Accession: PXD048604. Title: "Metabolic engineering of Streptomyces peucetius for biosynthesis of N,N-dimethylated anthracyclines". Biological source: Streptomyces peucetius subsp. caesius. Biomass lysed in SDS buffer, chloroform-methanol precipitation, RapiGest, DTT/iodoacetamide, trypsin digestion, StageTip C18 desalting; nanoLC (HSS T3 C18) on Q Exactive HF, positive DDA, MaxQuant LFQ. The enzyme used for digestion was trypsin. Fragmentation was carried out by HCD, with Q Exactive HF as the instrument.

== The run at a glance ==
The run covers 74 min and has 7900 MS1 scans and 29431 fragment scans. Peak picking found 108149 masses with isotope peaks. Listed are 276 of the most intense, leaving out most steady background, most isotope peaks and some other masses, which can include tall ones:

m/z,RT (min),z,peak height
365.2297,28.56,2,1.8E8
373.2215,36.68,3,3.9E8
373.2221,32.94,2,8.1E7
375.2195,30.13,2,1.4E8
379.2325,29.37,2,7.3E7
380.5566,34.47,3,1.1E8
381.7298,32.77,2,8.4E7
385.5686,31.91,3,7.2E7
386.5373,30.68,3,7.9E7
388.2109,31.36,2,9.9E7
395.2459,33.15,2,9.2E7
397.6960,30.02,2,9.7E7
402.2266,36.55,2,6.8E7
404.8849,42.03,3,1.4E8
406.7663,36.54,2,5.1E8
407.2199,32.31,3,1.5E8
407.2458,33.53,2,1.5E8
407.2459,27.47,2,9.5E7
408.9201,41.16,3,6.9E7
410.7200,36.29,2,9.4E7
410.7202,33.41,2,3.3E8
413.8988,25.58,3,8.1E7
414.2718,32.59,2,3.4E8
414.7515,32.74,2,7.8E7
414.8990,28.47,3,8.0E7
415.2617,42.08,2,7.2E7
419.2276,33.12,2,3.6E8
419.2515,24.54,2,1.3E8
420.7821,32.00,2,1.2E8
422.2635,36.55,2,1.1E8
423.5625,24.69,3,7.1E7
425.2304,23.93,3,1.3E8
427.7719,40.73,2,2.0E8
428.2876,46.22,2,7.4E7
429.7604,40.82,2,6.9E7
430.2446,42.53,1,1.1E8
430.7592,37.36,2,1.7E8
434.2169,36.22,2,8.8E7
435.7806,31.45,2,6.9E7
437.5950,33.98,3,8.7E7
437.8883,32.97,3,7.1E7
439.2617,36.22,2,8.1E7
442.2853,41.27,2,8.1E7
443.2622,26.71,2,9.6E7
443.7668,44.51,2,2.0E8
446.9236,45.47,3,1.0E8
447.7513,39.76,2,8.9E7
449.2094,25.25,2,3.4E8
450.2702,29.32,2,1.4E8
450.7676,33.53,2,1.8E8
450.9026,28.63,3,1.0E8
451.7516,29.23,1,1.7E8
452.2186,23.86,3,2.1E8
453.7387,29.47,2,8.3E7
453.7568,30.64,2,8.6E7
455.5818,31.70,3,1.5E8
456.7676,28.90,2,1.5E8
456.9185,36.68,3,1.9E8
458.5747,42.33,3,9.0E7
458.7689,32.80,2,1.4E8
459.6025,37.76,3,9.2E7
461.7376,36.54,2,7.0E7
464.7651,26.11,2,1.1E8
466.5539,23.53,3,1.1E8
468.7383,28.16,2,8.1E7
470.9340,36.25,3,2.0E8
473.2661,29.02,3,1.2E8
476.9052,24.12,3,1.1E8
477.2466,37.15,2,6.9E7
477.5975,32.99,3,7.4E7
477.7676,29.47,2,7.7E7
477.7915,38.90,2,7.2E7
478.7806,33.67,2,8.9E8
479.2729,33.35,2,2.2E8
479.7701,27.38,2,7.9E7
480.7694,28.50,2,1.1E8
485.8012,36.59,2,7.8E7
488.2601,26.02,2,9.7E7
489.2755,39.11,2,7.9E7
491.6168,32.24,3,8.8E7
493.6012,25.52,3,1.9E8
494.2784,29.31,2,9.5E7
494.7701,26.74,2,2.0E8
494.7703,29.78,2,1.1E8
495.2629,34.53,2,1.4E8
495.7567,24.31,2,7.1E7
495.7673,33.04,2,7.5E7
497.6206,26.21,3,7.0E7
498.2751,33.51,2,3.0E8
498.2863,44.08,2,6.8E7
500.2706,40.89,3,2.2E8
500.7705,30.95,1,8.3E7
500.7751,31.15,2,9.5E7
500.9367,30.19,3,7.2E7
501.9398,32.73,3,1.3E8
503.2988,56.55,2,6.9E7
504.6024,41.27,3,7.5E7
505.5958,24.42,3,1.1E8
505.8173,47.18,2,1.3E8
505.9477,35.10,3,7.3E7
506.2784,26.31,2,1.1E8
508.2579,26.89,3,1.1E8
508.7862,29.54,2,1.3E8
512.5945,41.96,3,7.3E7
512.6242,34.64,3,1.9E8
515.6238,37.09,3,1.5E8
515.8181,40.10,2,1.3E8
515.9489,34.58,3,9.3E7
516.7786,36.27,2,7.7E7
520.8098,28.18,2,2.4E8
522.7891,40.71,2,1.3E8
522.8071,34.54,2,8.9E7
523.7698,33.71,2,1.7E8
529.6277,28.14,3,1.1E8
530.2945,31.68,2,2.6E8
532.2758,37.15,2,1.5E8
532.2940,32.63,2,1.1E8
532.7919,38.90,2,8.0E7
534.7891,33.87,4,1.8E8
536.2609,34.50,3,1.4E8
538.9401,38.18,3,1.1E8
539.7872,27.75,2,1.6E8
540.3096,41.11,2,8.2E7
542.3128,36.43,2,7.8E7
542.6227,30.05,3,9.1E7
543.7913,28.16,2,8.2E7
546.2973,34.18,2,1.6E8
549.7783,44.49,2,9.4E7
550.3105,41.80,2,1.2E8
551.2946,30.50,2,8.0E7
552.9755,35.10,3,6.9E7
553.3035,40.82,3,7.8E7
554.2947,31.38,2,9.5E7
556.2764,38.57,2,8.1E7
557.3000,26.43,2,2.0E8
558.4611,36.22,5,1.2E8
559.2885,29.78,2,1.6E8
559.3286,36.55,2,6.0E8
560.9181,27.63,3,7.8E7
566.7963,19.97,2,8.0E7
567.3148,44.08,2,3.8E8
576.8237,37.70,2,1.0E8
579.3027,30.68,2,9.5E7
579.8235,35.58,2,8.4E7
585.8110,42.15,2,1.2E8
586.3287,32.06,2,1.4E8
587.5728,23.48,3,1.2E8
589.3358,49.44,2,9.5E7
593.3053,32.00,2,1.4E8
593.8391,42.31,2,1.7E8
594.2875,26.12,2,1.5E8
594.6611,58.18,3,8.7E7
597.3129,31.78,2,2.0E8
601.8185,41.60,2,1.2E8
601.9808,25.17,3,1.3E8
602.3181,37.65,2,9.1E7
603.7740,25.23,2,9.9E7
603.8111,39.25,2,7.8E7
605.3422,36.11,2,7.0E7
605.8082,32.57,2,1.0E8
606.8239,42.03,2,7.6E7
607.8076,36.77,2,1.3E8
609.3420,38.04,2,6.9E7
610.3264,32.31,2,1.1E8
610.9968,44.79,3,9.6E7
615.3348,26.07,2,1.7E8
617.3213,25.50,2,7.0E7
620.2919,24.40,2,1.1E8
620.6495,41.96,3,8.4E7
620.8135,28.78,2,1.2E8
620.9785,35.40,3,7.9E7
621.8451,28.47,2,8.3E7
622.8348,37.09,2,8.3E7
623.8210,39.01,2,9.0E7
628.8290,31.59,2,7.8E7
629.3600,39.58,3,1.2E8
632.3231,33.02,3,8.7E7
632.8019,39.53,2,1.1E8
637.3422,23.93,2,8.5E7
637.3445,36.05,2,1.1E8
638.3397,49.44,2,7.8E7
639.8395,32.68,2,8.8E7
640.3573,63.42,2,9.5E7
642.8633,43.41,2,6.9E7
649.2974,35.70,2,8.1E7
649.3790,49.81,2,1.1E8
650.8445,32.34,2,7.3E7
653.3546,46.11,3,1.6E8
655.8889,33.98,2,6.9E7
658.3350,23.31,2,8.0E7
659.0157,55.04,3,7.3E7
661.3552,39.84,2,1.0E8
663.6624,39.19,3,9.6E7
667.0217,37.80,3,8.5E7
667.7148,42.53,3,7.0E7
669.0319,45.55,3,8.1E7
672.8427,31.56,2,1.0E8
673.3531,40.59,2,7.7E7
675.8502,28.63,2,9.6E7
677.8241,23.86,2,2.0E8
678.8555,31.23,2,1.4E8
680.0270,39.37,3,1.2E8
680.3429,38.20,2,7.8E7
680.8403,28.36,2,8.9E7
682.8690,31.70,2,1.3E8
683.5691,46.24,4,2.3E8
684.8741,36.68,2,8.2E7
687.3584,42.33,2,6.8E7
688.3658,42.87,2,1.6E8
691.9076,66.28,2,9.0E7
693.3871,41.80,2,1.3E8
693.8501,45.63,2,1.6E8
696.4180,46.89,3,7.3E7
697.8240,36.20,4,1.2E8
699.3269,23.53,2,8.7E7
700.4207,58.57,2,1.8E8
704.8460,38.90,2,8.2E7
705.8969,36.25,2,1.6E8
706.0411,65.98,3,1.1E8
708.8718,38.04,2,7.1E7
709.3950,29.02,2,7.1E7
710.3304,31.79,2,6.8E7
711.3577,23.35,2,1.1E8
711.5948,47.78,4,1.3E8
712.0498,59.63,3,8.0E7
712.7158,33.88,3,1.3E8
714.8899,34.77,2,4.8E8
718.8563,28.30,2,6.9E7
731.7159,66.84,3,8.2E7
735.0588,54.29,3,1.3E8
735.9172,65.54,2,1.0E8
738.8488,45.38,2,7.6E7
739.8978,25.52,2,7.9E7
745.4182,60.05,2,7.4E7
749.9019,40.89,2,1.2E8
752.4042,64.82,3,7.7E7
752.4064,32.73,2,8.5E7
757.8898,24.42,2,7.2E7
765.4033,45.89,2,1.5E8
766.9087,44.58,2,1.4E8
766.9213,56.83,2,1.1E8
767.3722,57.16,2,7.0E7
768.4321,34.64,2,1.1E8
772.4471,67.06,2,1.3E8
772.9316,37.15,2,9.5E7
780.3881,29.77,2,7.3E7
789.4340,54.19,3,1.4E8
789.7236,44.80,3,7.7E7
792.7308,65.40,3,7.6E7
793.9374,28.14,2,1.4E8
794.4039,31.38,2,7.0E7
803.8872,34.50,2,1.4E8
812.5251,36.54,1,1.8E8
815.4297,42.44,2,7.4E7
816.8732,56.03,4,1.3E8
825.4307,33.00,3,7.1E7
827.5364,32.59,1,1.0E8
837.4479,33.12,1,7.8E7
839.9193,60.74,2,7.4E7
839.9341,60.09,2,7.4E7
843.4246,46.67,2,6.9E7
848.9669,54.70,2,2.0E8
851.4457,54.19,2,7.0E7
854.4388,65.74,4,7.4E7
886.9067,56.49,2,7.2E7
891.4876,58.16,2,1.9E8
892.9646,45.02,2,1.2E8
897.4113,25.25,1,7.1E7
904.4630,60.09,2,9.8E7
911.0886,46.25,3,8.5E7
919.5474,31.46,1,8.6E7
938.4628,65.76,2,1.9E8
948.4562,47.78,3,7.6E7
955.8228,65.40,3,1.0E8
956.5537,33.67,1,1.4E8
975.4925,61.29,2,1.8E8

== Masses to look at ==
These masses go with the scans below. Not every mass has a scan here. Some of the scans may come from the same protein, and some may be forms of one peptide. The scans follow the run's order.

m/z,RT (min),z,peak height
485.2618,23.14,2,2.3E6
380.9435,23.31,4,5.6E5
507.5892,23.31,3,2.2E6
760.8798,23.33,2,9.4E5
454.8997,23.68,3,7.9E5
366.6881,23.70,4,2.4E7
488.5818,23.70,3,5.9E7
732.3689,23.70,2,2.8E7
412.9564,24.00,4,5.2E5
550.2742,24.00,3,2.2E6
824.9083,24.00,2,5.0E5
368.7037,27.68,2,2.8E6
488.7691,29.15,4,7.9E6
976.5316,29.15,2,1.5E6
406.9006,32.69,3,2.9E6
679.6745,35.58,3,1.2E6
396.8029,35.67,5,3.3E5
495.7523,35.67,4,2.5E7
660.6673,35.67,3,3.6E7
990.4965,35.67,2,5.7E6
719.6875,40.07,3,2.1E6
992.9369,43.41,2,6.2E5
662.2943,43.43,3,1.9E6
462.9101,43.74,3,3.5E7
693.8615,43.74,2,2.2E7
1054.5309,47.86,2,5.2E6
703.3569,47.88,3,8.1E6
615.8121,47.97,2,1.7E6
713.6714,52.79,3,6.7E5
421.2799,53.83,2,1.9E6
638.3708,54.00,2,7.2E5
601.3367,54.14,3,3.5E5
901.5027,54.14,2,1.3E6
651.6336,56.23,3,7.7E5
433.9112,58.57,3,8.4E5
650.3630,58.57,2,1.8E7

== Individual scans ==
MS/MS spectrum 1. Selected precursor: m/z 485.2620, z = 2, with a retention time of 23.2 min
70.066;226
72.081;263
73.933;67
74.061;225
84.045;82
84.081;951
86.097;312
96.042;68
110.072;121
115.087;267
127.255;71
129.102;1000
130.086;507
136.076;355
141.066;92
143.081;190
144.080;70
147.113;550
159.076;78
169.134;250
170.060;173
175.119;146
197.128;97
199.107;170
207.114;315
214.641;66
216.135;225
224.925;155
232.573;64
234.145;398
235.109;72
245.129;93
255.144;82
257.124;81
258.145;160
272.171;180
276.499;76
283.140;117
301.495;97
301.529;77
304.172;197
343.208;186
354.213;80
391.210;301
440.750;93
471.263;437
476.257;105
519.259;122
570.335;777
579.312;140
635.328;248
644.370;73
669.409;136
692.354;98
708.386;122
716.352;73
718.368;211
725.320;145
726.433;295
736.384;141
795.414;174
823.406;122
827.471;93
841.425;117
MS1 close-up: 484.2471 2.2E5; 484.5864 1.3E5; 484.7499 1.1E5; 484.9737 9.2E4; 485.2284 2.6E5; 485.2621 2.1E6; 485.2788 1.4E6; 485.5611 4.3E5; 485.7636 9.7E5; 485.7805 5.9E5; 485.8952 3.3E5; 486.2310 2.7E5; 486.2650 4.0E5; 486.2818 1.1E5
Fragment annotation:
147.113 → y1+ +K
234.145 → y2+ +S
579.312 → y5+ +PFT
235.109 → b2+ +AY
391.210 → b3+ +R
635.328 → b5+ +PF
736.384 → b6+ +T
823.406 → b7+ +S
129.102 → y1-H2O+
130.086 → y1-NH3+
216.135 → y2-H2O+
718.368 → b6-H2O+
207.114 → a2+
708.386 → a6+
795.414 → a7+
476.257 → parent-H2O++
70.066 → imm. P
74.061 → imm. T
84.081 → imm. K-NH3
136.076 → imm. Y
Peptide candidates:
1) AYRPFTSK | high
Probable second peptide in the scan: AATGVVQAPR [z=2] - b2+ 143.081, y1+ 175.119, y2+ 272.171, y3+ 343.208, y5+ 570.335, y6+ 669.409, y8+ 827.471

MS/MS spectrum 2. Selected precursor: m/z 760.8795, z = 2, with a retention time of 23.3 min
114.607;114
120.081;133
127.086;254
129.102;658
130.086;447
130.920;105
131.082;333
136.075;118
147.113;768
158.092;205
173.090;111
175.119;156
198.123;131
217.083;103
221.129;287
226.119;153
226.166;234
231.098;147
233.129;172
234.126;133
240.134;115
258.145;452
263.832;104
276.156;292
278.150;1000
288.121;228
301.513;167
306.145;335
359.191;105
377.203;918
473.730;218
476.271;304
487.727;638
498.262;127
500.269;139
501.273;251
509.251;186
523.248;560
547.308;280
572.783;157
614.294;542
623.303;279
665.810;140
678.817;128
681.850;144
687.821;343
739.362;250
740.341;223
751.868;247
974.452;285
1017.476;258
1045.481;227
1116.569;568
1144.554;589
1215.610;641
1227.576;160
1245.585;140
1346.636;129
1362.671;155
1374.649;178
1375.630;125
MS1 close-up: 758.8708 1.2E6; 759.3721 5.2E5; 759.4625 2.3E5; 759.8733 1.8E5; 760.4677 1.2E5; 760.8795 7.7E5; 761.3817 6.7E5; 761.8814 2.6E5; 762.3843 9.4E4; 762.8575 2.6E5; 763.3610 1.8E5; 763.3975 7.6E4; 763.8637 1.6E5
Fragment annotation:
147.113 → y1+ +K
276.156 → y2+ +E
377.203 → y3+ +T
476.271 → y4+ +V
547.308 → y5+ +A
1215.610 → y10+
1362.671 → y11+ +F
681.850 → y11++
306.145 → b2+ +[+57.0215]-TF
740.341 → b5+ +YDR
974.452 → b7+ +PH
487.727 → b7++
1045.481 → b8+ +A
523.248 → b8++
1144.554 → b9+ +V
572.783 → b9++
1245.585 → b10+ +T
623.303 → b10++
1374.649 → b11+ +E
687.821 → b11++
129.102 → y1-H2O+
130.086 → y1-NH3+
258.145 → y2-H2O+
359.191 → y3-H2O+
1227.576 → b10-H2O+
614.294 → b10-H2O++
678.817 → b11-H2O++
131.082 → a1+
278.150 → a2+
751.868 → parent-H2O++
231.098 → TE internal
120.081 → imm. F
136.075 → imm. Y
Peptide candidates:
1) [+57.0215]-TFYDRPHAVTEK | fairly high
Protein: YbjN domain-containing protein (OGH68_19580, A0ABY6I9Q7)

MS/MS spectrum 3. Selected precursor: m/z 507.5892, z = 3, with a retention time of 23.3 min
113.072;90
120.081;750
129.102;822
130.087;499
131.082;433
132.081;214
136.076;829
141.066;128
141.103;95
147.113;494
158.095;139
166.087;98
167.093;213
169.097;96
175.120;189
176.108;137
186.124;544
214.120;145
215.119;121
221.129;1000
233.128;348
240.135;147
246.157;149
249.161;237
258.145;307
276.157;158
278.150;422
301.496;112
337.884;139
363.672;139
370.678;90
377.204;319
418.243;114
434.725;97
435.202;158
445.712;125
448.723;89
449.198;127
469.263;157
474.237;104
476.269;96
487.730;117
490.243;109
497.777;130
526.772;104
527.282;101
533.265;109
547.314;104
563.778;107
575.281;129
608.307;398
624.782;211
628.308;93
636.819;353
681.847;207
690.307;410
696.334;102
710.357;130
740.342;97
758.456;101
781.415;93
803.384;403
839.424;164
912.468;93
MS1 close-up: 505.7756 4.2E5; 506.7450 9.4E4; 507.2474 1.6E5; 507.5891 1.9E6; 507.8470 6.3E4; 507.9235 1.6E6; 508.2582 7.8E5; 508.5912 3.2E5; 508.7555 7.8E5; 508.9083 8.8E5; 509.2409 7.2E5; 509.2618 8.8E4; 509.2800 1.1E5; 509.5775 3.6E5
Same neutral mass as scan 2, in a different charge state and at about the same time. Recurring here: scan 2's b5+, b7++, y1+, y2+, y3+, y4+, y5+ and y11++.
Fragment annotation:
147.113 → y1+ +K
276.157 → y2+ +E
377.204 → y3+ +T
476.269 → y4+ +V
547.314 → y5+ +A
781.415 → y7+ +PH
469.263 → y8++ +R
526.772 → y9++ +D
608.307 → y10++ +Y
681.847 → y11++ +F
740.342 → b5+
370.678 → b5++
487.730 → b7++ +PH
129.102 → y1-H2O+
130.087 → y1-NH3+
258.145 → y2-H2O+
563.778 → b9-H2O++
131.082 → a1+
278.150 → a2+
435.202 → YDR internal
120.081 → imm. F
136.076 → imm. Y
Peptide candidates:
1) [+57.0215]-TFYDRPHAVTEK | medium
Protein: YbjN domain-containing protein (OGH68_19580, A0ABY6I9Q7), if the peptide is right

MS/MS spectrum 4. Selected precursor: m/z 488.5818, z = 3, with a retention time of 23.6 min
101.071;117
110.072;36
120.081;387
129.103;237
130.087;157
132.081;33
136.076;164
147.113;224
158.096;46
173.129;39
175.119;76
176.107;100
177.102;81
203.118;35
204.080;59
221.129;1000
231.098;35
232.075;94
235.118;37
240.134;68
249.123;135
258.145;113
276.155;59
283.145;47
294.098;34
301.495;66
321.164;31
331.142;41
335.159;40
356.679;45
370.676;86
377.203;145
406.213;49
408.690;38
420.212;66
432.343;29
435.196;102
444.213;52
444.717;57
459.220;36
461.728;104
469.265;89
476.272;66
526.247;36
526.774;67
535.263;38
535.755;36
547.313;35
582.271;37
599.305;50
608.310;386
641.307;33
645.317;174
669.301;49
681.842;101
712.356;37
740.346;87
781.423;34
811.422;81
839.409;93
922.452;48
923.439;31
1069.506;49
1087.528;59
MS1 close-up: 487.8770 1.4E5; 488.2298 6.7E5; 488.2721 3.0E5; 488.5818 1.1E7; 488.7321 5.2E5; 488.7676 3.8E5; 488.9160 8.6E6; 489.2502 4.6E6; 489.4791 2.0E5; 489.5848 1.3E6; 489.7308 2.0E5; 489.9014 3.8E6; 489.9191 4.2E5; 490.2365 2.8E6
Relative to scan 2, the neutral mass is about 57.02 Da lighter. Recurring here: that scan's y1+, y2+, y3+, y4+, y5+ and y11++. Moved by the same mass, divided by the ion's charge: scan 2's b2+ to 249.123, b7++ to 459.220, b9+ to 1087.528.
Fragment annotation:
147.113 → y1+ +K
276.155 → y2+ +E
377.203 → y3+ +T
476.272 → y4+ +V
547.313 → y5+ +A
781.423 → y7+ +PH
469.265 → y8++ +R
526.774 → y9++ +D
608.310 → y10++ +Y
681.842 → y11++ +F
249.123 → b2+ +TF
459.220 → b7++
1087.528 → b9+ +AV
129.103 → y1-H2O+
130.087 → y1-NH3+
258.145 → y2-H2O+
599.305 → y10-H2O++
1069.506 → b9-H2O+
535.263 → b9-H2O++
535.755 → b9-NH3++
221.129 → a2+
231.098 → TE internal
235.118 → PH internal
435.196 → YDR internal
582.271 → FYDR internal
110.072 → imm. H
120.081 → imm. F
136.076 → imm. Y
Peptide candidates:
1) TFYDRPHAVTEK | high
Protein: YbjN domain-containing protein (OGH68_19580, A0ABY6I9Q7)

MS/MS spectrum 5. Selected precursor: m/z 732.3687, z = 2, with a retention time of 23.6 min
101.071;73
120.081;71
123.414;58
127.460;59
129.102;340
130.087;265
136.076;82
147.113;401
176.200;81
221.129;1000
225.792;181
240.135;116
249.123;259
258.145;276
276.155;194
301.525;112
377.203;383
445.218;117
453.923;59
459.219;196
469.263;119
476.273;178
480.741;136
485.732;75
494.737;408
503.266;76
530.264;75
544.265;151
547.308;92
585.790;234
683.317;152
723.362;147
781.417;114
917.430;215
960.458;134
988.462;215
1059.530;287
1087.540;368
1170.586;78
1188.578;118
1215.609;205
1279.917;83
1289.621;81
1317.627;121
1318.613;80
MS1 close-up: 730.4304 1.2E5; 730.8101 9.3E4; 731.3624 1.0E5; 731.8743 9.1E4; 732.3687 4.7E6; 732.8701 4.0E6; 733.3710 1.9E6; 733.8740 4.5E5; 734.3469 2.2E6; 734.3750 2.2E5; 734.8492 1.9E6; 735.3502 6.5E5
Same neutral mass as scan 4, at another charge and at about the same time. Shared peaks include that scan's b9+, y1+, y2+, y3+, y4+, y5+, y7+ and y8++.
Fragment annotation:
147.113 → y1+ +K
276.155 → y2+ +E
377.203 → y3+ +T
476.273 → y4+ +V
547.308 → y5+ +A
781.417 → y7+ +PH
469.263 → y8++ +R
1215.609 → y10+ +YD
249.123 → b2+ +TF
683.317 → b5+ +YDR
917.430 → b7+ +PH
459.219 → b7++
988.462 → b8+ +A
494.737 → b8++
1087.540 → b9+ +V
544.265 → b9++
1188.578 → b10+ +T
1317.627 → b11+ +E
129.102 → y1-H2O+
130.087 → y1-NH3+
258.145 → y2-H2O+
485.732 → b8-H2O++
1170.586 → b10-H2O+
585.790 → b10-H2O++
221.129 → a2+
1059.530 → a9+
1289.621 → a11+
723.362 → parent-H2O++
120.081 → imm. F
136.076 → imm. Y
Peptide candidates:
1) TFYDRPHAVTEK | high
Protein: YbjN domain-containing protein (OGH68_19580, A0ABY6I9Q7)

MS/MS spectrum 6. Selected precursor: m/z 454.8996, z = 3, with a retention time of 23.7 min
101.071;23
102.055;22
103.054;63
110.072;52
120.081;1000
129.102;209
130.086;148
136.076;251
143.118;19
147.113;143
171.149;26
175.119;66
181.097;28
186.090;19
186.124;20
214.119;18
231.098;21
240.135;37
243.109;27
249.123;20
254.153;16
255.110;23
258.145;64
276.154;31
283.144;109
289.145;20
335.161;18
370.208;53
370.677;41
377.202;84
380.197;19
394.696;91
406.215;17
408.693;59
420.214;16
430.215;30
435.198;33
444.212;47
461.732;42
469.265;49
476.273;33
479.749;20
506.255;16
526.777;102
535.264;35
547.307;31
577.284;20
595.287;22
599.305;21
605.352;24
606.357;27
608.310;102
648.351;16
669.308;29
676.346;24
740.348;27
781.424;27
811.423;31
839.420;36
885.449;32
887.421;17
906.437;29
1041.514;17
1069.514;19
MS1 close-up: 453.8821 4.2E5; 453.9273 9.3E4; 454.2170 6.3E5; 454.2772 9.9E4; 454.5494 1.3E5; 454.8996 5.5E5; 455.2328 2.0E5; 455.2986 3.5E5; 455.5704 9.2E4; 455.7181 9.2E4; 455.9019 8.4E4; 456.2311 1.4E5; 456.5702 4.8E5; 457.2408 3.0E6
Relative to scan 5, the neutral mass is about 101.05 Da lighter. The two peak together, so the shorter may have broken off the longer in the ion source. Recurring here: scan 5's y1+, y2+, y3+, y4+, y5+, y7+ and y8++. Shifted by that mass, divided by the ion's charge: scan 5's b7++ to 408.693 (b6++ here), b8+ to 887.421 (b7+ here), b8++ to 444.212 (b7++ here).
Fragment annotation:
147.113 → y1+ +K
276.154 → y2+ +E
377.202 → y3+ +T
476.273 → y4+ +V
547.307 → y5+ +A
781.424 → y7+ +PH
469.265 → y8++ +R
526.777 → y9++ +D
608.310 → y10++ +Y
408.693 → b6++
887.421 → b7+ +A
444.212 → b7++
129.102 → y1-H2O+
130.086 → y1-NH3+
258.145 → y2-H2O+
599.305 → y10-H2O++
1069.514 → b9-H2O+
535.264 → b9-H2O++
283.144 → a2+
231.098 → TE internal
435.198 → YDR internal
102.055 → imm. E
110.072 → imm. H
120.081 → imm. F
136.076 → imm. Y
Peptide candidates:
1) FYDRPHAVTEK | high
Protein: YbjN domain-containing protein (OGH68_19580, A0ABY6I9Q7)

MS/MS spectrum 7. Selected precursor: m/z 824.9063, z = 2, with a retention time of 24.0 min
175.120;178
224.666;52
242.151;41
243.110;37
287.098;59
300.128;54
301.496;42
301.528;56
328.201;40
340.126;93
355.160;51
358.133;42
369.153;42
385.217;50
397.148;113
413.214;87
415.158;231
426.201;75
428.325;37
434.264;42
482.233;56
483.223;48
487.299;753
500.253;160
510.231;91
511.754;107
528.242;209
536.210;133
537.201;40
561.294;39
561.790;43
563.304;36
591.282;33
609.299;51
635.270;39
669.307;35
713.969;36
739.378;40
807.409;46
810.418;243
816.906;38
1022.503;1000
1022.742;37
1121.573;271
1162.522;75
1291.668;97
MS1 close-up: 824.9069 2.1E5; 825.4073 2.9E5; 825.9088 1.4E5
Fragment annotation:
175.120 → y1+ +R
487.299 → y4+ +PSK
739.378 → y6+ +HD
810.418 → y7+ +A
1022.503 → y9+ +PD
511.754 → y9++
1121.573 → y10+ +V
561.294 → y10++
1291.668 → y12+ +GI
287.098 → b4+
358.133 → b5+ +A
415.158 → b6+ +G
528.242 → b7+ +I
1162.522 → b13+
340.126 → b5-H2O+
397.148 → b6-H2O+
510.231 → b7-H2O+
609.299 → b8-H2O+
242.151 → AGI internal
243.110 → GGGA internal
536.210 → PDAHD internal
561.790 → y10++ iso1
Peptide candidates:
1) DGGGAGIVPDAHDPSKR | high

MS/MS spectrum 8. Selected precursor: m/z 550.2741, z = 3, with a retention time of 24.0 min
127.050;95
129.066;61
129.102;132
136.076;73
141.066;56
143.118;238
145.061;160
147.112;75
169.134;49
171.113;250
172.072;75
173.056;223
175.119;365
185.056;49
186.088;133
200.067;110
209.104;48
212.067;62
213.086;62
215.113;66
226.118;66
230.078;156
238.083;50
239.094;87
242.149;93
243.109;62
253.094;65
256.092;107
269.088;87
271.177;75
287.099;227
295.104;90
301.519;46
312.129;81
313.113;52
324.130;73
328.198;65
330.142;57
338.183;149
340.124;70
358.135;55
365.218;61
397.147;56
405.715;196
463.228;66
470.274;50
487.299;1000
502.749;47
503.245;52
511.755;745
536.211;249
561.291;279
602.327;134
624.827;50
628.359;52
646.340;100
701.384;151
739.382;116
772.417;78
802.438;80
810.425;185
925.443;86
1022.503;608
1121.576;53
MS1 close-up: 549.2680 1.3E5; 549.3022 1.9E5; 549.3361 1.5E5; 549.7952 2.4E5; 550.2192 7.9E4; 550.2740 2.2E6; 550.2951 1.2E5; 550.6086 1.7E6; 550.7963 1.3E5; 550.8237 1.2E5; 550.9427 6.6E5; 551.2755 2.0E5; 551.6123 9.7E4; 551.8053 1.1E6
The same neutral mass as scan 7, at another charge and at about the same time. Recurring here: that scan's y1+, y4+, y6+, y7+, y9+, y9++, y10+ and y10++.
Fragment annotation:
175.119 → y1+ +R
487.299 → y4+ +PSK
602.327 → y5+ +D
739.382 → y6+ +H
810.425 → y7+ +A
405.715 → y7++
925.443 → y8+ +D
463.228 → y8++
1022.503 → y9+ +P
511.755 → y9++
1121.576 → y10+ +V
561.291 → y10++
646.340 → y12++ +GI
173.056 → b2+ +DG
230.078 → b3+ +G
287.099 → b4+ +G
358.135 → b5+ +A
470.274 → y4-NH3+
502.749 → y9-H2O++
503.245 → y9-NH3++
212.067 → b3-H2O+
269.088 → b4-H2O+
340.124 → b5-H2O+
397.147 → b6-H2O+
145.061 → a2+
330.142 → a5+
129.066 → GA internal
143.118 → GI-CO internal
171.113 → GI internal
172.072 → GGG internal
186.088 → GGA internal
209.104 → AH internal
213.086 → PD internal
242.149 → AGI internal
243.109 → GGGA internal
253.094 → HD internal
324.130 → DAH internal
536.211 → PDAHD internal
Peptide candidates:
1) DGGGAGIVPDAHDPSKR | high

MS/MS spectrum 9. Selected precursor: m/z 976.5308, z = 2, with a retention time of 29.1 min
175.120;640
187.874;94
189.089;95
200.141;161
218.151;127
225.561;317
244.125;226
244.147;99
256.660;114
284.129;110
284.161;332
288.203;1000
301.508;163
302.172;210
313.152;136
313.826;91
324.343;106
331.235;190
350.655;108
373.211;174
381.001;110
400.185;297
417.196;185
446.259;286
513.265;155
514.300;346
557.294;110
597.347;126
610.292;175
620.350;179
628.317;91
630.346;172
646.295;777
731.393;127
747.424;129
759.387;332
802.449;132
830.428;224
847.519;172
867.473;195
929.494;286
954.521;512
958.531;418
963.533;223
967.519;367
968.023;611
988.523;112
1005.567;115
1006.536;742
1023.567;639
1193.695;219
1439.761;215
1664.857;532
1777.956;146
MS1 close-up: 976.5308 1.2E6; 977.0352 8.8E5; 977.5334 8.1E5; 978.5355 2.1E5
Fragment annotation:
175.120 → y1+ +R
288.203 → y2+ +I
514.300 → y4+ +PE
1023.567 → y10+
1193.695 → y12+ +AV
597.347 → y12++
189.089 → b2+ +TS
302.172 → b3+ +L
373.211 → b4+ +A
630.346 → b6+ +KE
759.387 → b7+ +E
830.428 → b8+ +A
929.494 → b9+ +V
1664.857 → b17+
1777.956 → b18+ +I
1005.567 → y10-H2O+
1006.536 → y10-NH3+
284.161 → b3-H2O+
731.393 → a7+
967.519 → parent-H2O++
968.023 → parent-NH3++
200.141 → AK internal
Peptide candidates:
1) TSLAKEEAVPAGAGRPEIR | high

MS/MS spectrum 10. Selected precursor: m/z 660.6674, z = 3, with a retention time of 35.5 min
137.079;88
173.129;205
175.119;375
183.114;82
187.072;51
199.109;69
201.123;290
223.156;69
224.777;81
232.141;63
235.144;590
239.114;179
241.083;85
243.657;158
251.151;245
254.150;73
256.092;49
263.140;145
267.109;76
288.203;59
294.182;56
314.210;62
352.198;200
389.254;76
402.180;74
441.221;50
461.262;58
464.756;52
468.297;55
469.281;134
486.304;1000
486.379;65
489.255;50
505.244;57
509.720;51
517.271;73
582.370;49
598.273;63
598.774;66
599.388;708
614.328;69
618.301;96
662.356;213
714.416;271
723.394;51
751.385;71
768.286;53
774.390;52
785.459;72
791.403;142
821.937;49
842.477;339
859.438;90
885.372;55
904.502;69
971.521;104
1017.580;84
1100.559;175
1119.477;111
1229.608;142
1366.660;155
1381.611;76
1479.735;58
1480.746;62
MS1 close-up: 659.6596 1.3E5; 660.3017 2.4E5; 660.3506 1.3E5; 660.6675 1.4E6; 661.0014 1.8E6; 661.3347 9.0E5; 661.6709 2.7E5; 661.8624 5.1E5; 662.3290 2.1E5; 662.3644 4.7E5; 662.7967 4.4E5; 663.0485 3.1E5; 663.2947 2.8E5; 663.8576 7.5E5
Fragment annotation:
175.119 → y1+ +R
288.203 → y2+ +I
389.254 → y3+ +T
486.304 → y4+ +P
243.657 → y4++
599.388 → y5+ +L
714.416 → y6+ +D
785.459 → y7+ +A
842.477 → y8+ +G
971.521 → y9+ +E
1100.559 → y10+ +E
1229.608 → y11+ +E
1366.660 → y12+ +H
1479.735 → y13+ +L
859.438 → y15++ +TH
263.140 → b2+ +VY
614.328 → b5+ +THL
751.385 → b6+ +H
505.244 → b8++ +EE
598.273 → b10++ +EG
1381.611 → b12+ +AD
468.297 → y4-H2O+
469.281 → y4-NH3+
582.370 → y5-NH3+
235.144 → a2+
723.394 → a6+
187.072 → EG internal
199.109 → PT internal
223.156 → HL-CO internal
239.114 → TH internal
251.151 → HL internal
267.109 → HE internal
352.198 → THL internal
402.180 → YTH internal
489.255 → THLH internal
598.774 → b10++ iso1
1480.746 → y13+ iso1
Peptide candidates:
1) VYTHLHEEEGADLPTIR | high
Protein: YbjN domain-containing protein (OGH68_19580, A0ABY6I9Q7)

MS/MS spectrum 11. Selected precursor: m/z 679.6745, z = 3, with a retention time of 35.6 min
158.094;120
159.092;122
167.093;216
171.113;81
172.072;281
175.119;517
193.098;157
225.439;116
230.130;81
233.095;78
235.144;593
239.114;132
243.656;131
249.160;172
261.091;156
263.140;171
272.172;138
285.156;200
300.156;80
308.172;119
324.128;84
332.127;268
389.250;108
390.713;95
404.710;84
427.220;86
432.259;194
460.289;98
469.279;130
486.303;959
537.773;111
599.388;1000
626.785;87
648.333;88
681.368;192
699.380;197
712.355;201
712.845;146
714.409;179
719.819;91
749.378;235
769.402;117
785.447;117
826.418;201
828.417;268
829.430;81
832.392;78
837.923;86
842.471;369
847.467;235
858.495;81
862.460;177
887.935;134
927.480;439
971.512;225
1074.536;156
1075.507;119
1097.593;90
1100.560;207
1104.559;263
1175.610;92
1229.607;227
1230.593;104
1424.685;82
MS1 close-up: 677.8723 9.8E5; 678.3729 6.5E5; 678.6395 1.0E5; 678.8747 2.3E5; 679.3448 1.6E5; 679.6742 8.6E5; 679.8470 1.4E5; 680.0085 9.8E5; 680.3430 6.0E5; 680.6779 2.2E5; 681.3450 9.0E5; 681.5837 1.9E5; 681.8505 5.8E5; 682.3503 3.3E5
Compared with scan 10, this peptide measures about 57.02 Da heavier. Recurring here: that scan's y4++, y5+, y6+, y7+, y8+, y9+, y10+ and y11+. Shifted by that mass, divided by the ion's charge: scan 10's b10++ to 626.785, y15++ to 887.935.
Fragment annotation:
175.119 → y1+ +R
389.250 → y3+ +TI
486.303 → y4+ +P
243.656 → y4++
599.388 → y5+ +L
714.409 → y6+ +D
785.447 → y7+ +A
842.471 → y8+ +G
971.512 → y9+ +E
1100.560 → y10+ +E
1229.607 → y11+ +E
712.355 → y12++ +H[+57.0215]
887.935 → y15++ +THL
263.140 → b2+ +VY
404.710 → b6++
626.785 → b10++
719.819 → b12++ +AD
158.094 → y1-NH3+
469.279 → y4-NH3+
828.417 → y14-H2O++
235.144 → a2+
239.114 → TH internal
300.156 → ADL internal
308.172 → LH[+57.0215] internal
324.128 → H[+57.0215]E internal
427.220 → DLPT internal
Peptide candidates:
1) VYTHLH[+57.0215]EEEGADLPTIR | medium
2) VYTH[+57.0215]LHEEEGADLPTIR | very low
Protein: YbjN domain-containing protein (OGH68_19580, A0ABY6I9Q7)

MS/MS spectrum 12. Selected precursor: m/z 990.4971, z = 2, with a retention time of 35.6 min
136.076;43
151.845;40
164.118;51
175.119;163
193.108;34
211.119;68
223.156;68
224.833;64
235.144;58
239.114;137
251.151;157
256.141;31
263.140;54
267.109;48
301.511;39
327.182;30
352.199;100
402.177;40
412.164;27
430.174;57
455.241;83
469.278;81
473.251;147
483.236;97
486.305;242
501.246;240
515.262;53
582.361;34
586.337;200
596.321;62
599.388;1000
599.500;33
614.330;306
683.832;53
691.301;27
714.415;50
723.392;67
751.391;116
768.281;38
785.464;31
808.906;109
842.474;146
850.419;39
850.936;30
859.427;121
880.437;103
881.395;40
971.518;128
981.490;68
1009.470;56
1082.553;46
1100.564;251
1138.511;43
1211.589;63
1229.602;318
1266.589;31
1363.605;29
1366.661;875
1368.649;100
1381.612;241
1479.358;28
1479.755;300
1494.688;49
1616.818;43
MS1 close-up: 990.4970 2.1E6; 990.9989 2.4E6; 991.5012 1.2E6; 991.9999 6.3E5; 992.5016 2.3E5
Same neutral mass as scan 10, at another charge and at about the same time. Shared peaks include scan 10's y7+, y8+, y9+, y10+, y11+, y12+, y13+ and y15++.
Fragment annotation:
175.119 → y1+ +R
486.305 → y4+ +PTI
599.388 → y5+ +L
714.415 → y6+ +D
785.464 → y7+ +A
842.474 → y8+ +G
971.518 → y9+ +E
1100.564 → y10+ +E
1229.602 → y11+ +E
1366.661 → y12+ +H
683.832 → y12++
1479.755 → y13+ +L
1616.818 → y14+ +H
808.906 → y14++
859.427 → y15++ +T
263.140 → b2+ +VY
501.246 → b4+ +TH
614.330 → b5+ +L
751.391 → b6+ +H
880.437 → b7+ +E
1009.470 → b8+ +E
1138.511 → b9+ +E
1266.589 → b11+ +GA
1381.612 → b12+ +D
691.301 → b12++
1494.688 → b13+ +L
469.278 → y4-NH3+
582.361 → y5-NH3+
1082.553 → y10-H2O+
1211.589 → y11-H2O+
850.419 → y15-H2O++
483.236 → b4-H2O+
596.321 → b5-H2O+
1363.605 → b12-H2O+
235.144 → a2+
473.251 → a4+
586.337 → a5+
723.392 → a6+
981.490 → parent-H2O++
211.119 → TH-CO internal
223.156 → HL-CO internal
239.114 → TH internal
251.151 → HL internal
267.109 → HE internal
352.199 → THL internal
402.177 → YTH internal
515.262 → YTHL internal
136.076 → imm. Y
Peptide candidates:
1) VYTHLHEEEGADLPTIR | high
Protein: YbjN domain-containing protein (OGH68_19580, A0ABY6I9Q7)

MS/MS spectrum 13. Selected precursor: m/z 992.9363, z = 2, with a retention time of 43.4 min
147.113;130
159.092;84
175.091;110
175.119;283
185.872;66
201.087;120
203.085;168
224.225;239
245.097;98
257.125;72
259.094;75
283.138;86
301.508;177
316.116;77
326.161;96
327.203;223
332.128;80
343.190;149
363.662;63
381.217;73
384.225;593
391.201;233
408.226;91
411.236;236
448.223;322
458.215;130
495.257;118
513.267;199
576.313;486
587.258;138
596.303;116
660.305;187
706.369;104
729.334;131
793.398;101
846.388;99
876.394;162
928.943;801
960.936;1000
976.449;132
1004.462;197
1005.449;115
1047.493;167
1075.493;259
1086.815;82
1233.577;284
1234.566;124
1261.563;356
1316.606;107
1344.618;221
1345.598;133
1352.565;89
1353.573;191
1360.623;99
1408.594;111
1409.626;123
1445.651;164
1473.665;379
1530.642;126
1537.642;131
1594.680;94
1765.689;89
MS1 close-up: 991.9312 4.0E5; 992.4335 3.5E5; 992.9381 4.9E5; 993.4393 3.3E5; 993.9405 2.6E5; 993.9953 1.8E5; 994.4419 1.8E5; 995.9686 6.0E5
Fragment annotation:
147.113 → y1+ +K
391.201 → y3+ +PM[+15.9949]
448.223 → y4+ +G
343.190 → b2+ +WR
458.215 → b3+ +D
587.258 → b4+ +E
729.334 → b6+ +AA
876.394 → b7+ +F
1004.462 → b8+ +Q
1075.493 → b9+ +A
1261.563 → b10+ +W
1408.594 → b11+ +M[+15.9949]
1537.642 → b12+ +E
1594.680 → b13+ +G
327.203 → y3-CH4SO+
384.225 → y4-CH4SO+
513.267 → y5-CH4SO+
660.305 → y6-CH4SO+
326.161 → b2-NH3+
1344.618 → b11-CH4SO+
1233.577 → a10+
960.936 → parent-CH4SO++
316.116 → DEA internal
159.092 → imm. W
Peptide candidates:
1) WRDEAAFQAWM[+15.9949]EGPM[+15.9949]K | high

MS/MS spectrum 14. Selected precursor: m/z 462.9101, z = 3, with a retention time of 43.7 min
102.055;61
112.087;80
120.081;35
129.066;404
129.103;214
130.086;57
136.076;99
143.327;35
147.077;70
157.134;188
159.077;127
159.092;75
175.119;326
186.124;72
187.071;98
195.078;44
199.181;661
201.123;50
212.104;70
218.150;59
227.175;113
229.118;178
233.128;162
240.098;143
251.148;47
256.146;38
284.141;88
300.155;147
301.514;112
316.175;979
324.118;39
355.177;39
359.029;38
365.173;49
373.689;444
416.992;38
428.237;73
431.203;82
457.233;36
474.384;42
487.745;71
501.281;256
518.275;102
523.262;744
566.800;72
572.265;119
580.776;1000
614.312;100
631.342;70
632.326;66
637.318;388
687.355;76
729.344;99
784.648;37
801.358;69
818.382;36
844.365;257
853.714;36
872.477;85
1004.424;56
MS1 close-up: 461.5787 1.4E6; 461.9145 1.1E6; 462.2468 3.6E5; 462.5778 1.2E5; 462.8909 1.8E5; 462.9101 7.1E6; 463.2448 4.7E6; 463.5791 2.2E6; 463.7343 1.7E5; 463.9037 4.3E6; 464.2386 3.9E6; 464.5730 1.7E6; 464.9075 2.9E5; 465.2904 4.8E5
Fragment annotation:
175.119 → y1+ +R
631.342 → y4+ +WNR
316.175 → y4++
373.689 → y5++ +D
431.203 → y6++ +D
487.745 → y7++ +I
523.262 → y8++ +A
580.776 → y9++ +D
637.318 → y10++ +L
227.175 → b2+ +IL
428.237 → y3-NH3+
614.312 → y4-NH3+
729.344 → y5-NH3+
365.173 → y5-NH3++
844.365 → y6-NH3+
572.265 → y9-NH3++
199.181 → a2+
457.233 → parent-NH3+++
159.077 → DA-CO internal
187.071 → DA internal
201.123 → LD-CO internal
229.118 → LD internal
300.155 → LDA internal
112.087 → imm. R-NH3
159.092 → imm. W
Peptide candidates:
1) ILDAIDDWNRR | high
Protein: YbjN domain-containing protein (OGH68_19580, A0ABY6I9Q7)

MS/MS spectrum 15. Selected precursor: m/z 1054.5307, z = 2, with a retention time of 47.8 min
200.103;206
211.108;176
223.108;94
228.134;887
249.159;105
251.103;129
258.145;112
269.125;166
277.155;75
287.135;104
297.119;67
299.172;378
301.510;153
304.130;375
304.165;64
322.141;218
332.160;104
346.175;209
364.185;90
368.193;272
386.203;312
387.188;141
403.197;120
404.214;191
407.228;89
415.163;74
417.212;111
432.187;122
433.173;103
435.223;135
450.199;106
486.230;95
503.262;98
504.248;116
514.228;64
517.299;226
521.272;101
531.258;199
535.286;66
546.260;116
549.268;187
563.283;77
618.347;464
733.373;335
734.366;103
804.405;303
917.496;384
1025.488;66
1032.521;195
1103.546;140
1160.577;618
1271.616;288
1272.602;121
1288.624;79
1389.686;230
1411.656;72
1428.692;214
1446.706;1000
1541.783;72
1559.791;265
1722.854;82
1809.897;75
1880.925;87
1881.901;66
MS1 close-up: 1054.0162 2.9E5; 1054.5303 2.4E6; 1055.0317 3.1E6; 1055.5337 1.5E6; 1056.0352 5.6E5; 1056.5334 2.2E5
Fragment annotation:
404.214 → y3+ +QEK
517.299 → y4+ +L
618.347 → y5+ +T
733.373 → y6+ +D
804.405 → y7+ +A
917.496 → y8+ +L
1032.521 → y9+ +D
1160.577 → y11+ +GA
1389.686 → y13+ +TQ
1446.706 → y14+ +G
1559.791 → y15+ +I
1722.854 → y16+ +Y
1809.897 → y17+ +S
1880.925 → y18+ +A
228.134 → b2+ +VQ
299.172 → b3+ +A
386.203 → b4+ +S
549.268 → b5+ +Y
258.145 → y2-H2O+
387.188 → y3-NH3+
1271.616 → y12-NH3+
1428.692 → y14-H2O+
1541.783 → y15-H2O+
211.108 → b2-NH3+
368.193 → b4-H2O+
531.258 → b5-H2O+
521.272 → a5+
200.103 → QA internal
223.108 → SY-CO internal
249.159 → YI-CO internal
251.103 → SY internal
269.125 → QAS-H2O internal
277.155 → YI internal
287.135 → QAS internal
304.130 → ASY-H2O internal
322.141 → ASY internal
346.175 → SYI-H2O internal
364.185 → SYI internal
435.223 → ASYI internal
450.199 → QASY internal
Peptide candidates:
1) VQASYIGTQGADLADTLQEK | high

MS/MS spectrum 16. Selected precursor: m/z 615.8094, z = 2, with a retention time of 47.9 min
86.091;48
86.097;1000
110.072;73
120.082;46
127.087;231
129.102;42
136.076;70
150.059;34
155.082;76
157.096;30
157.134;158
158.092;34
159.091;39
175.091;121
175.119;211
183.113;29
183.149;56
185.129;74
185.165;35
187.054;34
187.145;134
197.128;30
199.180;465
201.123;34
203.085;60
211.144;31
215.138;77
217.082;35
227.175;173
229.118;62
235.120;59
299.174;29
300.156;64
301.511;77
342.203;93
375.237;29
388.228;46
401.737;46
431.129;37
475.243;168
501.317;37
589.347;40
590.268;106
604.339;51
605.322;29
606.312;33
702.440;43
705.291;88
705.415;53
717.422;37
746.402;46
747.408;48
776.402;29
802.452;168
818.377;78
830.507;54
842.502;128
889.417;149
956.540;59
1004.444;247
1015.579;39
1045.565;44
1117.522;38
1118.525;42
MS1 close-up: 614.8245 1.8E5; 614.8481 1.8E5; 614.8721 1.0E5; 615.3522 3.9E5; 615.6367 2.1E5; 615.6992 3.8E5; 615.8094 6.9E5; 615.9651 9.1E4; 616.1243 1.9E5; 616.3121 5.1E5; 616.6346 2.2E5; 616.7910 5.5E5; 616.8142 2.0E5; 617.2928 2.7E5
Relative to scan 14, this peptide measures about 156.10 Da lighter. Recurring here: scan 14's b2+ and y1+. Shifted by that mass: scan 14's y4+ to 475.243 (y3+ here).
Fragment annotation:
175.119 → y1+ +R
475.243 → y3+ +WN
590.268 → y4+ +D
705.291 → y5+ +D
818.377 → y6+ +I
889.417 → y7+ +A
1004.444 → y8+ +D
1117.522 → y9+ +L
227.175 → b2+ +IL
342.203 → b3+ +D
158.092 → y1-NH3+
199.180 → a2+
157.134 → AI-CO internal
185.129 → AI internal
201.123 → LD-CO internal
229.118 → LD internal
300.156 → LDA internal
86.097 → imm. L/I
159.091 → imm. W
1118.525 → y9+ iso1
Peptide candidates:
1) ILDAIDDWNR | high
Protein: YbjN domain-containing protein (OGH68_19580, A0ABY6I9Q7)

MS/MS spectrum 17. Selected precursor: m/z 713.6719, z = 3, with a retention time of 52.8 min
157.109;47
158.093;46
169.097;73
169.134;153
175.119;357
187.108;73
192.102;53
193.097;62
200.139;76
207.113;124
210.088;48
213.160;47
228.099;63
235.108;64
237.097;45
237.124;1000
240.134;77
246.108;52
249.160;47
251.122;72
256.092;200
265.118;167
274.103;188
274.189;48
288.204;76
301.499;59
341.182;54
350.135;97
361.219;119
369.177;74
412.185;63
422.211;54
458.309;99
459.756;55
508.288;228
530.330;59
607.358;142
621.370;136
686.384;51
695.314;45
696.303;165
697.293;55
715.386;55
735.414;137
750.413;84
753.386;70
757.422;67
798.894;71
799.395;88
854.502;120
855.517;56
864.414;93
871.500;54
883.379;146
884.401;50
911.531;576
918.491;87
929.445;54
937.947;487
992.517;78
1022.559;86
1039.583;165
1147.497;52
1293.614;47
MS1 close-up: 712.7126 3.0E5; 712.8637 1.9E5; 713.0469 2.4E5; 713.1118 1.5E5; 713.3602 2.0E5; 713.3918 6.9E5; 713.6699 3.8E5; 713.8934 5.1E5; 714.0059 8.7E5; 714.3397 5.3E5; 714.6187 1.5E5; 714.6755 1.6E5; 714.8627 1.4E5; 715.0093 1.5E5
Fragment annotation:
175.119 → y1+ +R
274.189 → y2+ +V
361.219 → y3+ +S
508.288 → y4+ +F
607.358 → y5+ +V
735.414 → y6+ +Q
992.517 → y8+ +EQ
1293.614 → y11+ +GEN[+0.9840]
798.894 → y13++ +FR
864.414 → y14++ +M
937.947 → y15++ +F
265.118 → b2+ +TY
412.185 → b3+ +F
1147.497 → b9+
157.109 → y1-H2O+
158.093 → y1-NH3+
237.124 → a2+
169.097 → SV-H2O internal
187.108 → SV internal
207.113 → FS-CO internal
235.108 → FS internal
799.395 → y13++ iso1
Peptide candidates:
1) TYFMFRGEN[+0.9840]EQQVFSVR | fairly high
Protein: YbjN domain-containing protein (OGH68_19580, A0ABY6I9Q7)

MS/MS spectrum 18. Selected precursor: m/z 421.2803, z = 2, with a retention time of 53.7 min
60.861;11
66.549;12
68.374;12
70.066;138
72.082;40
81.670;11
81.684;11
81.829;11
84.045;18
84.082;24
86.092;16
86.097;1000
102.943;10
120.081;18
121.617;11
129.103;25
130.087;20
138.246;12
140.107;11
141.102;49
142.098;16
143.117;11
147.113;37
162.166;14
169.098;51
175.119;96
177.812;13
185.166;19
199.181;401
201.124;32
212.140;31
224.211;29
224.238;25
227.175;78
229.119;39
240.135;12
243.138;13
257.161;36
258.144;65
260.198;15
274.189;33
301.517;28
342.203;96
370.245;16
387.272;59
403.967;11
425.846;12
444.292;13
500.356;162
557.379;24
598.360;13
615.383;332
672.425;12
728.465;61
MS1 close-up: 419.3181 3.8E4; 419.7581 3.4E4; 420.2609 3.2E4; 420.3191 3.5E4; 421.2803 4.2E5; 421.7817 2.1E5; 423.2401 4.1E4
Fragment annotation:
175.119 → y1+ +R
274.189 → y2+ +V
387.272 → y3+ +L
500.356 → y4+ +L
615.383 → y5+ +D
728.465 → y6+ +L
227.175 → b2+ +LL
342.203 → b3+ +D
257.161 → y2-NH3+
370.245 → y3-NH3+
598.360 → y5-NH3+
199.181 → a2+
201.124 → LD-CO internal
229.119 → LD internal
72.082 → imm. V
86.097 → imm. L/I
Peptide candidates:
1) LLDLLVR | fairly high
Protein: DUF3037 domain-containing protein (OGH68_05395, A0ABY6I1V1)

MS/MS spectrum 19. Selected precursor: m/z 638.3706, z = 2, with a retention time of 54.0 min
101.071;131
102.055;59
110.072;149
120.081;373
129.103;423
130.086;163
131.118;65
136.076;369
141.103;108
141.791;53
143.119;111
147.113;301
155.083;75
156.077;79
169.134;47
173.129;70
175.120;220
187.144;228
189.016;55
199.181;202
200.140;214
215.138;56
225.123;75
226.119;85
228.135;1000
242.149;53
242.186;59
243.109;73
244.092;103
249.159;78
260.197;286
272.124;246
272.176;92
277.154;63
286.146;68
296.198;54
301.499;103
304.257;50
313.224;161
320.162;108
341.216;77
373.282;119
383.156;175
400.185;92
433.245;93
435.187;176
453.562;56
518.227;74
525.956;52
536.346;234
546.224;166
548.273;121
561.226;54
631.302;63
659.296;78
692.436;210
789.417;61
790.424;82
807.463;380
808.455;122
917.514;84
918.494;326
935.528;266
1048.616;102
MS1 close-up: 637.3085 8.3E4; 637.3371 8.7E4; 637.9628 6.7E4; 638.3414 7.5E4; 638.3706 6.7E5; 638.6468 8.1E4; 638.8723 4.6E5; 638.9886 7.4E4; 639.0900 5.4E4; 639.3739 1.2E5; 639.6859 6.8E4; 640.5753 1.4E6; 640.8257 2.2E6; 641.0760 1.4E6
Fragment annotation:
147.113 → y1+ +K
260.197 → y2+ +L
373.282 → y3+ +I
536.346 → y4+ +Y
692.436 → y6+ +GV
807.463 → y7+ +D
935.528 → y8+ +Q
1048.616 → y9+ +I
228.135 → b3+ +GGL
341.216 → b4+ +I
129.103 → y1-H2O+
130.086 → y1-NH3+
242.186 → y2-H2O+
917.514 → y8-H2O+
918.494 → y8-NH3+
200.140 → a3+
313.224 → a4+
242.149 → IQ internal
244.092 → QD internal
249.159 → YI-CO internal
272.124 → DGV internal
277.154 → YI internal
320.162 → GVY internal
400.185 → QDGV internal
433.245 → GVYI internal
435.187 → DGVY internal
101.071 → imm. Q
136.076 → imm. Y
Peptide candidates:
1) GGLIQDGVYILK | high

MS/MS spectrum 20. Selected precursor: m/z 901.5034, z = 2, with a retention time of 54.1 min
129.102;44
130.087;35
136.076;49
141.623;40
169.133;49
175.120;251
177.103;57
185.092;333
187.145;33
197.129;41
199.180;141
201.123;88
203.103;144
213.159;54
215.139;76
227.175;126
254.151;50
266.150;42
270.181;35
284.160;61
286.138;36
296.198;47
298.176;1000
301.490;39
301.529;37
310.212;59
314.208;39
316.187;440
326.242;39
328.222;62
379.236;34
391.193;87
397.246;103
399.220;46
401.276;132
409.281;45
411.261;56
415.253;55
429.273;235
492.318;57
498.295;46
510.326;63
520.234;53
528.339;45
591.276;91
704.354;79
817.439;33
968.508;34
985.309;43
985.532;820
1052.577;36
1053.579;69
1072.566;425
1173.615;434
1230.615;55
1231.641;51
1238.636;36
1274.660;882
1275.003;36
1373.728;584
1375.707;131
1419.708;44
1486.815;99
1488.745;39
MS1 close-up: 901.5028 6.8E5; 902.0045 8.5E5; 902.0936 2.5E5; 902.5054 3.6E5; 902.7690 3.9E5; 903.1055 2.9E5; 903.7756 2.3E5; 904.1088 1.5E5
Fragment annotation:
175.120 → y1+ +R
391.193 → y3+ +TD
520.234 → y4+ +E
591.276 → y5+ +A
704.354 → y6+ +L
817.439 → y7+ +L
985.532 → y9+ +PA
1072.566 → y10+ +S
1173.615 → y11+ +T
1274.660 → y12+ +T
1373.728 → y13+ +V
1486.815 → y14+ +I
203.103 → b2+ +TT
316.187 → b3+ +L
429.273 → b4+ +I
528.339 → b5+ +V
968.508 → y9-NH3+
185.092 → b2-H2O+
298.176 → b3-H2O+
411.261 → b4-H2O+
510.326 → b5-H2O+
401.276 → a4+
187.145 → TL-CO internal
197.129 → TL-H2O internal
199.180 → LI-CO internal
201.123 → VT internal
213.159 → IV internal
215.139 → TL internal
227.175 → LI internal
286.138 → TSP internal
296.198 → IVT-H2O internal
310.212 → TLI-H2O internal
314.208 → IVT internal
326.242 → LIV internal
328.222 → TLI internal
415.253 → IVTT internal
Peptide candidates:
1) TTLIVTTSPALLAETDR | high

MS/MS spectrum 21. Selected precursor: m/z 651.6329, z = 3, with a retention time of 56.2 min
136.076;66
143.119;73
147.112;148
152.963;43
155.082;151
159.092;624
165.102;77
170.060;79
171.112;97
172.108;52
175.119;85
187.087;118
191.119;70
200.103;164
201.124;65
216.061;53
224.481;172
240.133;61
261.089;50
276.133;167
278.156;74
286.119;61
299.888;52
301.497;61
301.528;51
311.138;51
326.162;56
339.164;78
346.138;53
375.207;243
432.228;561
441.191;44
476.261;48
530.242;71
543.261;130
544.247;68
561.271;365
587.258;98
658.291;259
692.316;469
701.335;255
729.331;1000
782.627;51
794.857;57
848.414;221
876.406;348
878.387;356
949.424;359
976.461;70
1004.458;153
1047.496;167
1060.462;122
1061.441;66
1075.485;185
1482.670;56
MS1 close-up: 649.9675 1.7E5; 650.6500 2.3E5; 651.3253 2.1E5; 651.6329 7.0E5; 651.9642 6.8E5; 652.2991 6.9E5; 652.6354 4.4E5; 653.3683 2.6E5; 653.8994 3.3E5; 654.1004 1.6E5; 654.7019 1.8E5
Relative to scan 13, the neutral mass is about 31.98 Da lighter. The peaks in common include that scan's b4+, b6+, b7+, b8+, b9+ and y1+.
Fragment annotation:
147.112 → y1+ +K
278.156 → y2+ +M
375.207 → y3+ +P
432.228 → y4+ +G
561.271 → y5+ +E
692.316 → y6+ +M
878.387 → y7+ +W
949.424 → y8+ +A
587.258 → b4+
658.291 → b5+ +A
729.331 → b6+ +A
876.406 → b7+ +F
1004.458 → b8+ +Q
1075.485 → b9+ +A
543.261 → y5-H2O+
544.247 → y5-NH3+
1060.462 → y9-NH3+
530.242 → y9-H2O++
326.162 → b2-NH3+
441.191 → b3-NH3+
701.335 → a6+
976.461 → a8+
1047.496 → a9+
155.082 → GP internal
172.108 → QA-CO internal
200.103 → QA internal
261.089 → ME internal
276.133 → FQ internal
286.119 → GPM internal
159.092 → imm. W
Peptide candidates:
1) WRDEAAFQAWMEGPMK | high

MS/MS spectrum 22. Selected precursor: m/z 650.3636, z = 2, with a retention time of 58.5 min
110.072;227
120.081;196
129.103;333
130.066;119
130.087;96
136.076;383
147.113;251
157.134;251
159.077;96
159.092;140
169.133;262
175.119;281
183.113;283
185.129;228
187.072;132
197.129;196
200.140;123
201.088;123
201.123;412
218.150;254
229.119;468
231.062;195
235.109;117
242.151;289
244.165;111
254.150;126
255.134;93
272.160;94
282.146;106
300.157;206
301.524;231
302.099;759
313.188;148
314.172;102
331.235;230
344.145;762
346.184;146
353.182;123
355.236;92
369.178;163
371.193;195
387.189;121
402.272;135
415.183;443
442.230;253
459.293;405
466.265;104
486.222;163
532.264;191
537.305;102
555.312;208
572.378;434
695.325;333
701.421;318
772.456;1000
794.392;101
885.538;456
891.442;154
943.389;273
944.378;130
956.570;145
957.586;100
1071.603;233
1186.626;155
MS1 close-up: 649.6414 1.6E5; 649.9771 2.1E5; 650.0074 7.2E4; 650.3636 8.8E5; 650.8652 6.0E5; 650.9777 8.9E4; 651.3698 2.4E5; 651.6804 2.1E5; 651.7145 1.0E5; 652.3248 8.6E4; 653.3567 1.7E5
Fragment annotation:
147.113 → y1+ +K
218.150 → y2+ +A
331.235 → y3+ +L
402.272 → y4+ +A
459.293 → y5+ +G
572.378 → y6+ +L
701.421 → y7+ +E
772.456 → y8+ +A
885.538 → y9+ +L
956.570 → y10+ +A
1071.603 → y11+ +D
1186.626 → y12+ +D
229.119 → b2+ +ID
344.145 → b3+ +D
415.183 → b4+ +A
129.103 → y1-H2O+
130.087 → y1-NH3+
200.140 → y2-H2O+
201.123 → a2+
387.189 → a4+
157.134 → AL-CO internal
159.077 → DA-CO internal
185.129 → AL internal
187.072 → DA internal
201.088 → AE internal
231.062 → DD internal
242.151 → LGA internal
300.157 → DAL internal
302.099 → DDA internal
313.188 → GALA internal
314.172 → LAE internal
355.236 → LGAL internal
371.193 → DALA internal
Peptide candidates:
1) IDDALAELGALAK | high

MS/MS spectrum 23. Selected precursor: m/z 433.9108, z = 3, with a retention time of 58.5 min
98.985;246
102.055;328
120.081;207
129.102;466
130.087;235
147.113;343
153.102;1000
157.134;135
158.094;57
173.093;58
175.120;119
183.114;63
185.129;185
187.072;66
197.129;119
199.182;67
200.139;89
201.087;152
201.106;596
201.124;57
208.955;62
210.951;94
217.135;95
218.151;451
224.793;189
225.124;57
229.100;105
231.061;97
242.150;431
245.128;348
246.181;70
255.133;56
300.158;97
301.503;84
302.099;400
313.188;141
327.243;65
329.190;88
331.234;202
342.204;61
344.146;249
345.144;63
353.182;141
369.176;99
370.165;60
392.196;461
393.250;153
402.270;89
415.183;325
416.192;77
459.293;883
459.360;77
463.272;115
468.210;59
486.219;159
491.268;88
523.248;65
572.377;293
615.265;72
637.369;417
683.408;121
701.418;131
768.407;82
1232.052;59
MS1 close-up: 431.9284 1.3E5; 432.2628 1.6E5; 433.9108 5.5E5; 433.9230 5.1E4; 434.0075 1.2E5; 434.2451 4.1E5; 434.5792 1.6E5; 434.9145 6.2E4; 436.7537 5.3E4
The same neutral mass as scan 22, at another charge and at about the same time. Recurring here: that scan's b4+, y1+, y2+, y3+, y4+, y5+, y6+ and y7+.
Fragment annotation:
147.113 → y1+ +K
218.151 → y2+ +A
331.234 → y3+ +L
402.270 → y4+ +A
459.293 → y5+ +G
572.377 → y6+ +L
701.418 → y7+ +E
344.146 → b3+ +IDD
415.183 → b4+ +A
129.102 → y1-H2O+
130.087 → y1-NH3+
200.139 → y2-H2O+
683.408 → y7-H2O+
342.204 → y7-H2O++
201.124 → a2+
242.150 → LGA internal
300.158 → DAL internal
302.099 → DDA internal
313.188 → GALA internal
102.055 → imm. E
Peptide candidates:
1) IDDALAELGALAK | fairly high

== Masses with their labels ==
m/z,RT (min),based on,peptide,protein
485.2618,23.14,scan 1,AYRPFTSK,-
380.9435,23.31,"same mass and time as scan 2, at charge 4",[+57.0215]-TFYDRPHAVTEK,YbjN domain-containing protein (A0ABY6I9Q7)
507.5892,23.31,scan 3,[+57.0215]-TFYDRPHAVTEK (uncertain),"YbjN domain-containing protein (A0ABY6I9Q7), if the peptide is right"
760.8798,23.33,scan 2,[+57.0215]-TFYDRPHAVTEK,YbjN domain-containing protein (A0ABY6I9Q7)
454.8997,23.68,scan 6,FYDRPHAVTEK,YbjN domain-containing protein (A0ABY6I9Q7)
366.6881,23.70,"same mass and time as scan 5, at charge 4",TFYDRPHAVTEK,YbjN domain-containing protein (A0ABY6I9Q7)
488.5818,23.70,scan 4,TFYDRPHAVTEK,YbjN domain-containing protein (A0ABY6I9Q7)
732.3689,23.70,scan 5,TFYDRPHAVTEK,YbjN domain-containing protein (A0ABY6I9Q7)
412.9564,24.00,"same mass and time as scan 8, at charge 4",DGGGAGIVPDAHDPSKR,-
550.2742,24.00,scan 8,DGGGAGIVPDAHDPSKR,-
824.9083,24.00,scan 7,DGGGAGIVPDAHDPSKR,-
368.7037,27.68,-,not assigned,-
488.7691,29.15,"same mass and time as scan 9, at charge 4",TSLAKEEAVPAGAGRPEIR,-
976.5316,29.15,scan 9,TSLAKEEAVPAGAGRPEIR,-
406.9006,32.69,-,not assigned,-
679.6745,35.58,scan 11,VYTHLH[+57.0215]EEEGADLPTIR (site uncertain),YbjN domain-containing protein (A0ABY6I9Q7)
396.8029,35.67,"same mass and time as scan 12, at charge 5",VYTHLHEEEGADLPTIR,YbjN domain-containing protein (A0ABY6I9Q7)
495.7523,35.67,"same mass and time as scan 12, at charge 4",VYTHLHEEEGADLPTIR,YbjN domain-containing protein (A0ABY6I9Q7)
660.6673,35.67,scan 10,VYTHLHEEEGADLPTIR,YbjN domain-containing protein (A0ABY6I9Q7)
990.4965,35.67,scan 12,VYTHLHEEEGADLPTIR,YbjN domain-containing protein (A0ABY6I9Q7)
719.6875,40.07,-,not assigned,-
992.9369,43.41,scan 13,WRDEAAFQAWM[+15.9949]EGPM[+15.9949]K,-
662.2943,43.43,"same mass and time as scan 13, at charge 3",WRDEAAFQAWM[+15.9949]EGPM[+15.9949]K,-
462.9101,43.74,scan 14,ILDAIDDWNRR,YbjN domain-containing protein (A0ABY6I9Q7)
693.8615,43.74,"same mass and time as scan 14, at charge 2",ILDAIDDWNRR,YbjN domain-containing protein (A0ABY6I9Q7)
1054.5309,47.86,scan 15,VQASYIGTQGADLADTLQEK,-
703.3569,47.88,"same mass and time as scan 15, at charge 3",VQASYIGTQGADLADTLQEK,-
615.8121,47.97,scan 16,ILDAIDDWNR,YbjN domain-containing protein (A0ABY6I9Q7)
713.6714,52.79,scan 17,TYFMFRGEN[+0.9840]EQQVFSVR,YbjN domain-containing protein (A0ABY6I9Q7)
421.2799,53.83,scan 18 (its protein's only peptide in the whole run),LLDLLVR,DUF3037 domain-containing protein (A0ABY6I1V1) (rests on one peptide)
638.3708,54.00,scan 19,GGLIQDGVYILK,-
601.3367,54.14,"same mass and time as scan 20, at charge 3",TTLIVTTSPALLAETDR,-
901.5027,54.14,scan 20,TTLIVTTSPALLAETDR,-
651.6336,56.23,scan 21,WRDEAAFQAWMEGPMK,-
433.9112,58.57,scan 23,IDDALAELGALAK,-
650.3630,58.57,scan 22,IDDALAELGALAK,-

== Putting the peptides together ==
- Scans 2, 4, 5, 6, 10, 11, 12, 14, 16 and 17: 6 peptides of YbjN domain-containing protein (OGH68_19580, A0ABY6I9Q7). These scans cover residues 62-90, 93-103 and 109-125 of its 179 residues. Scan 3 may belong here too.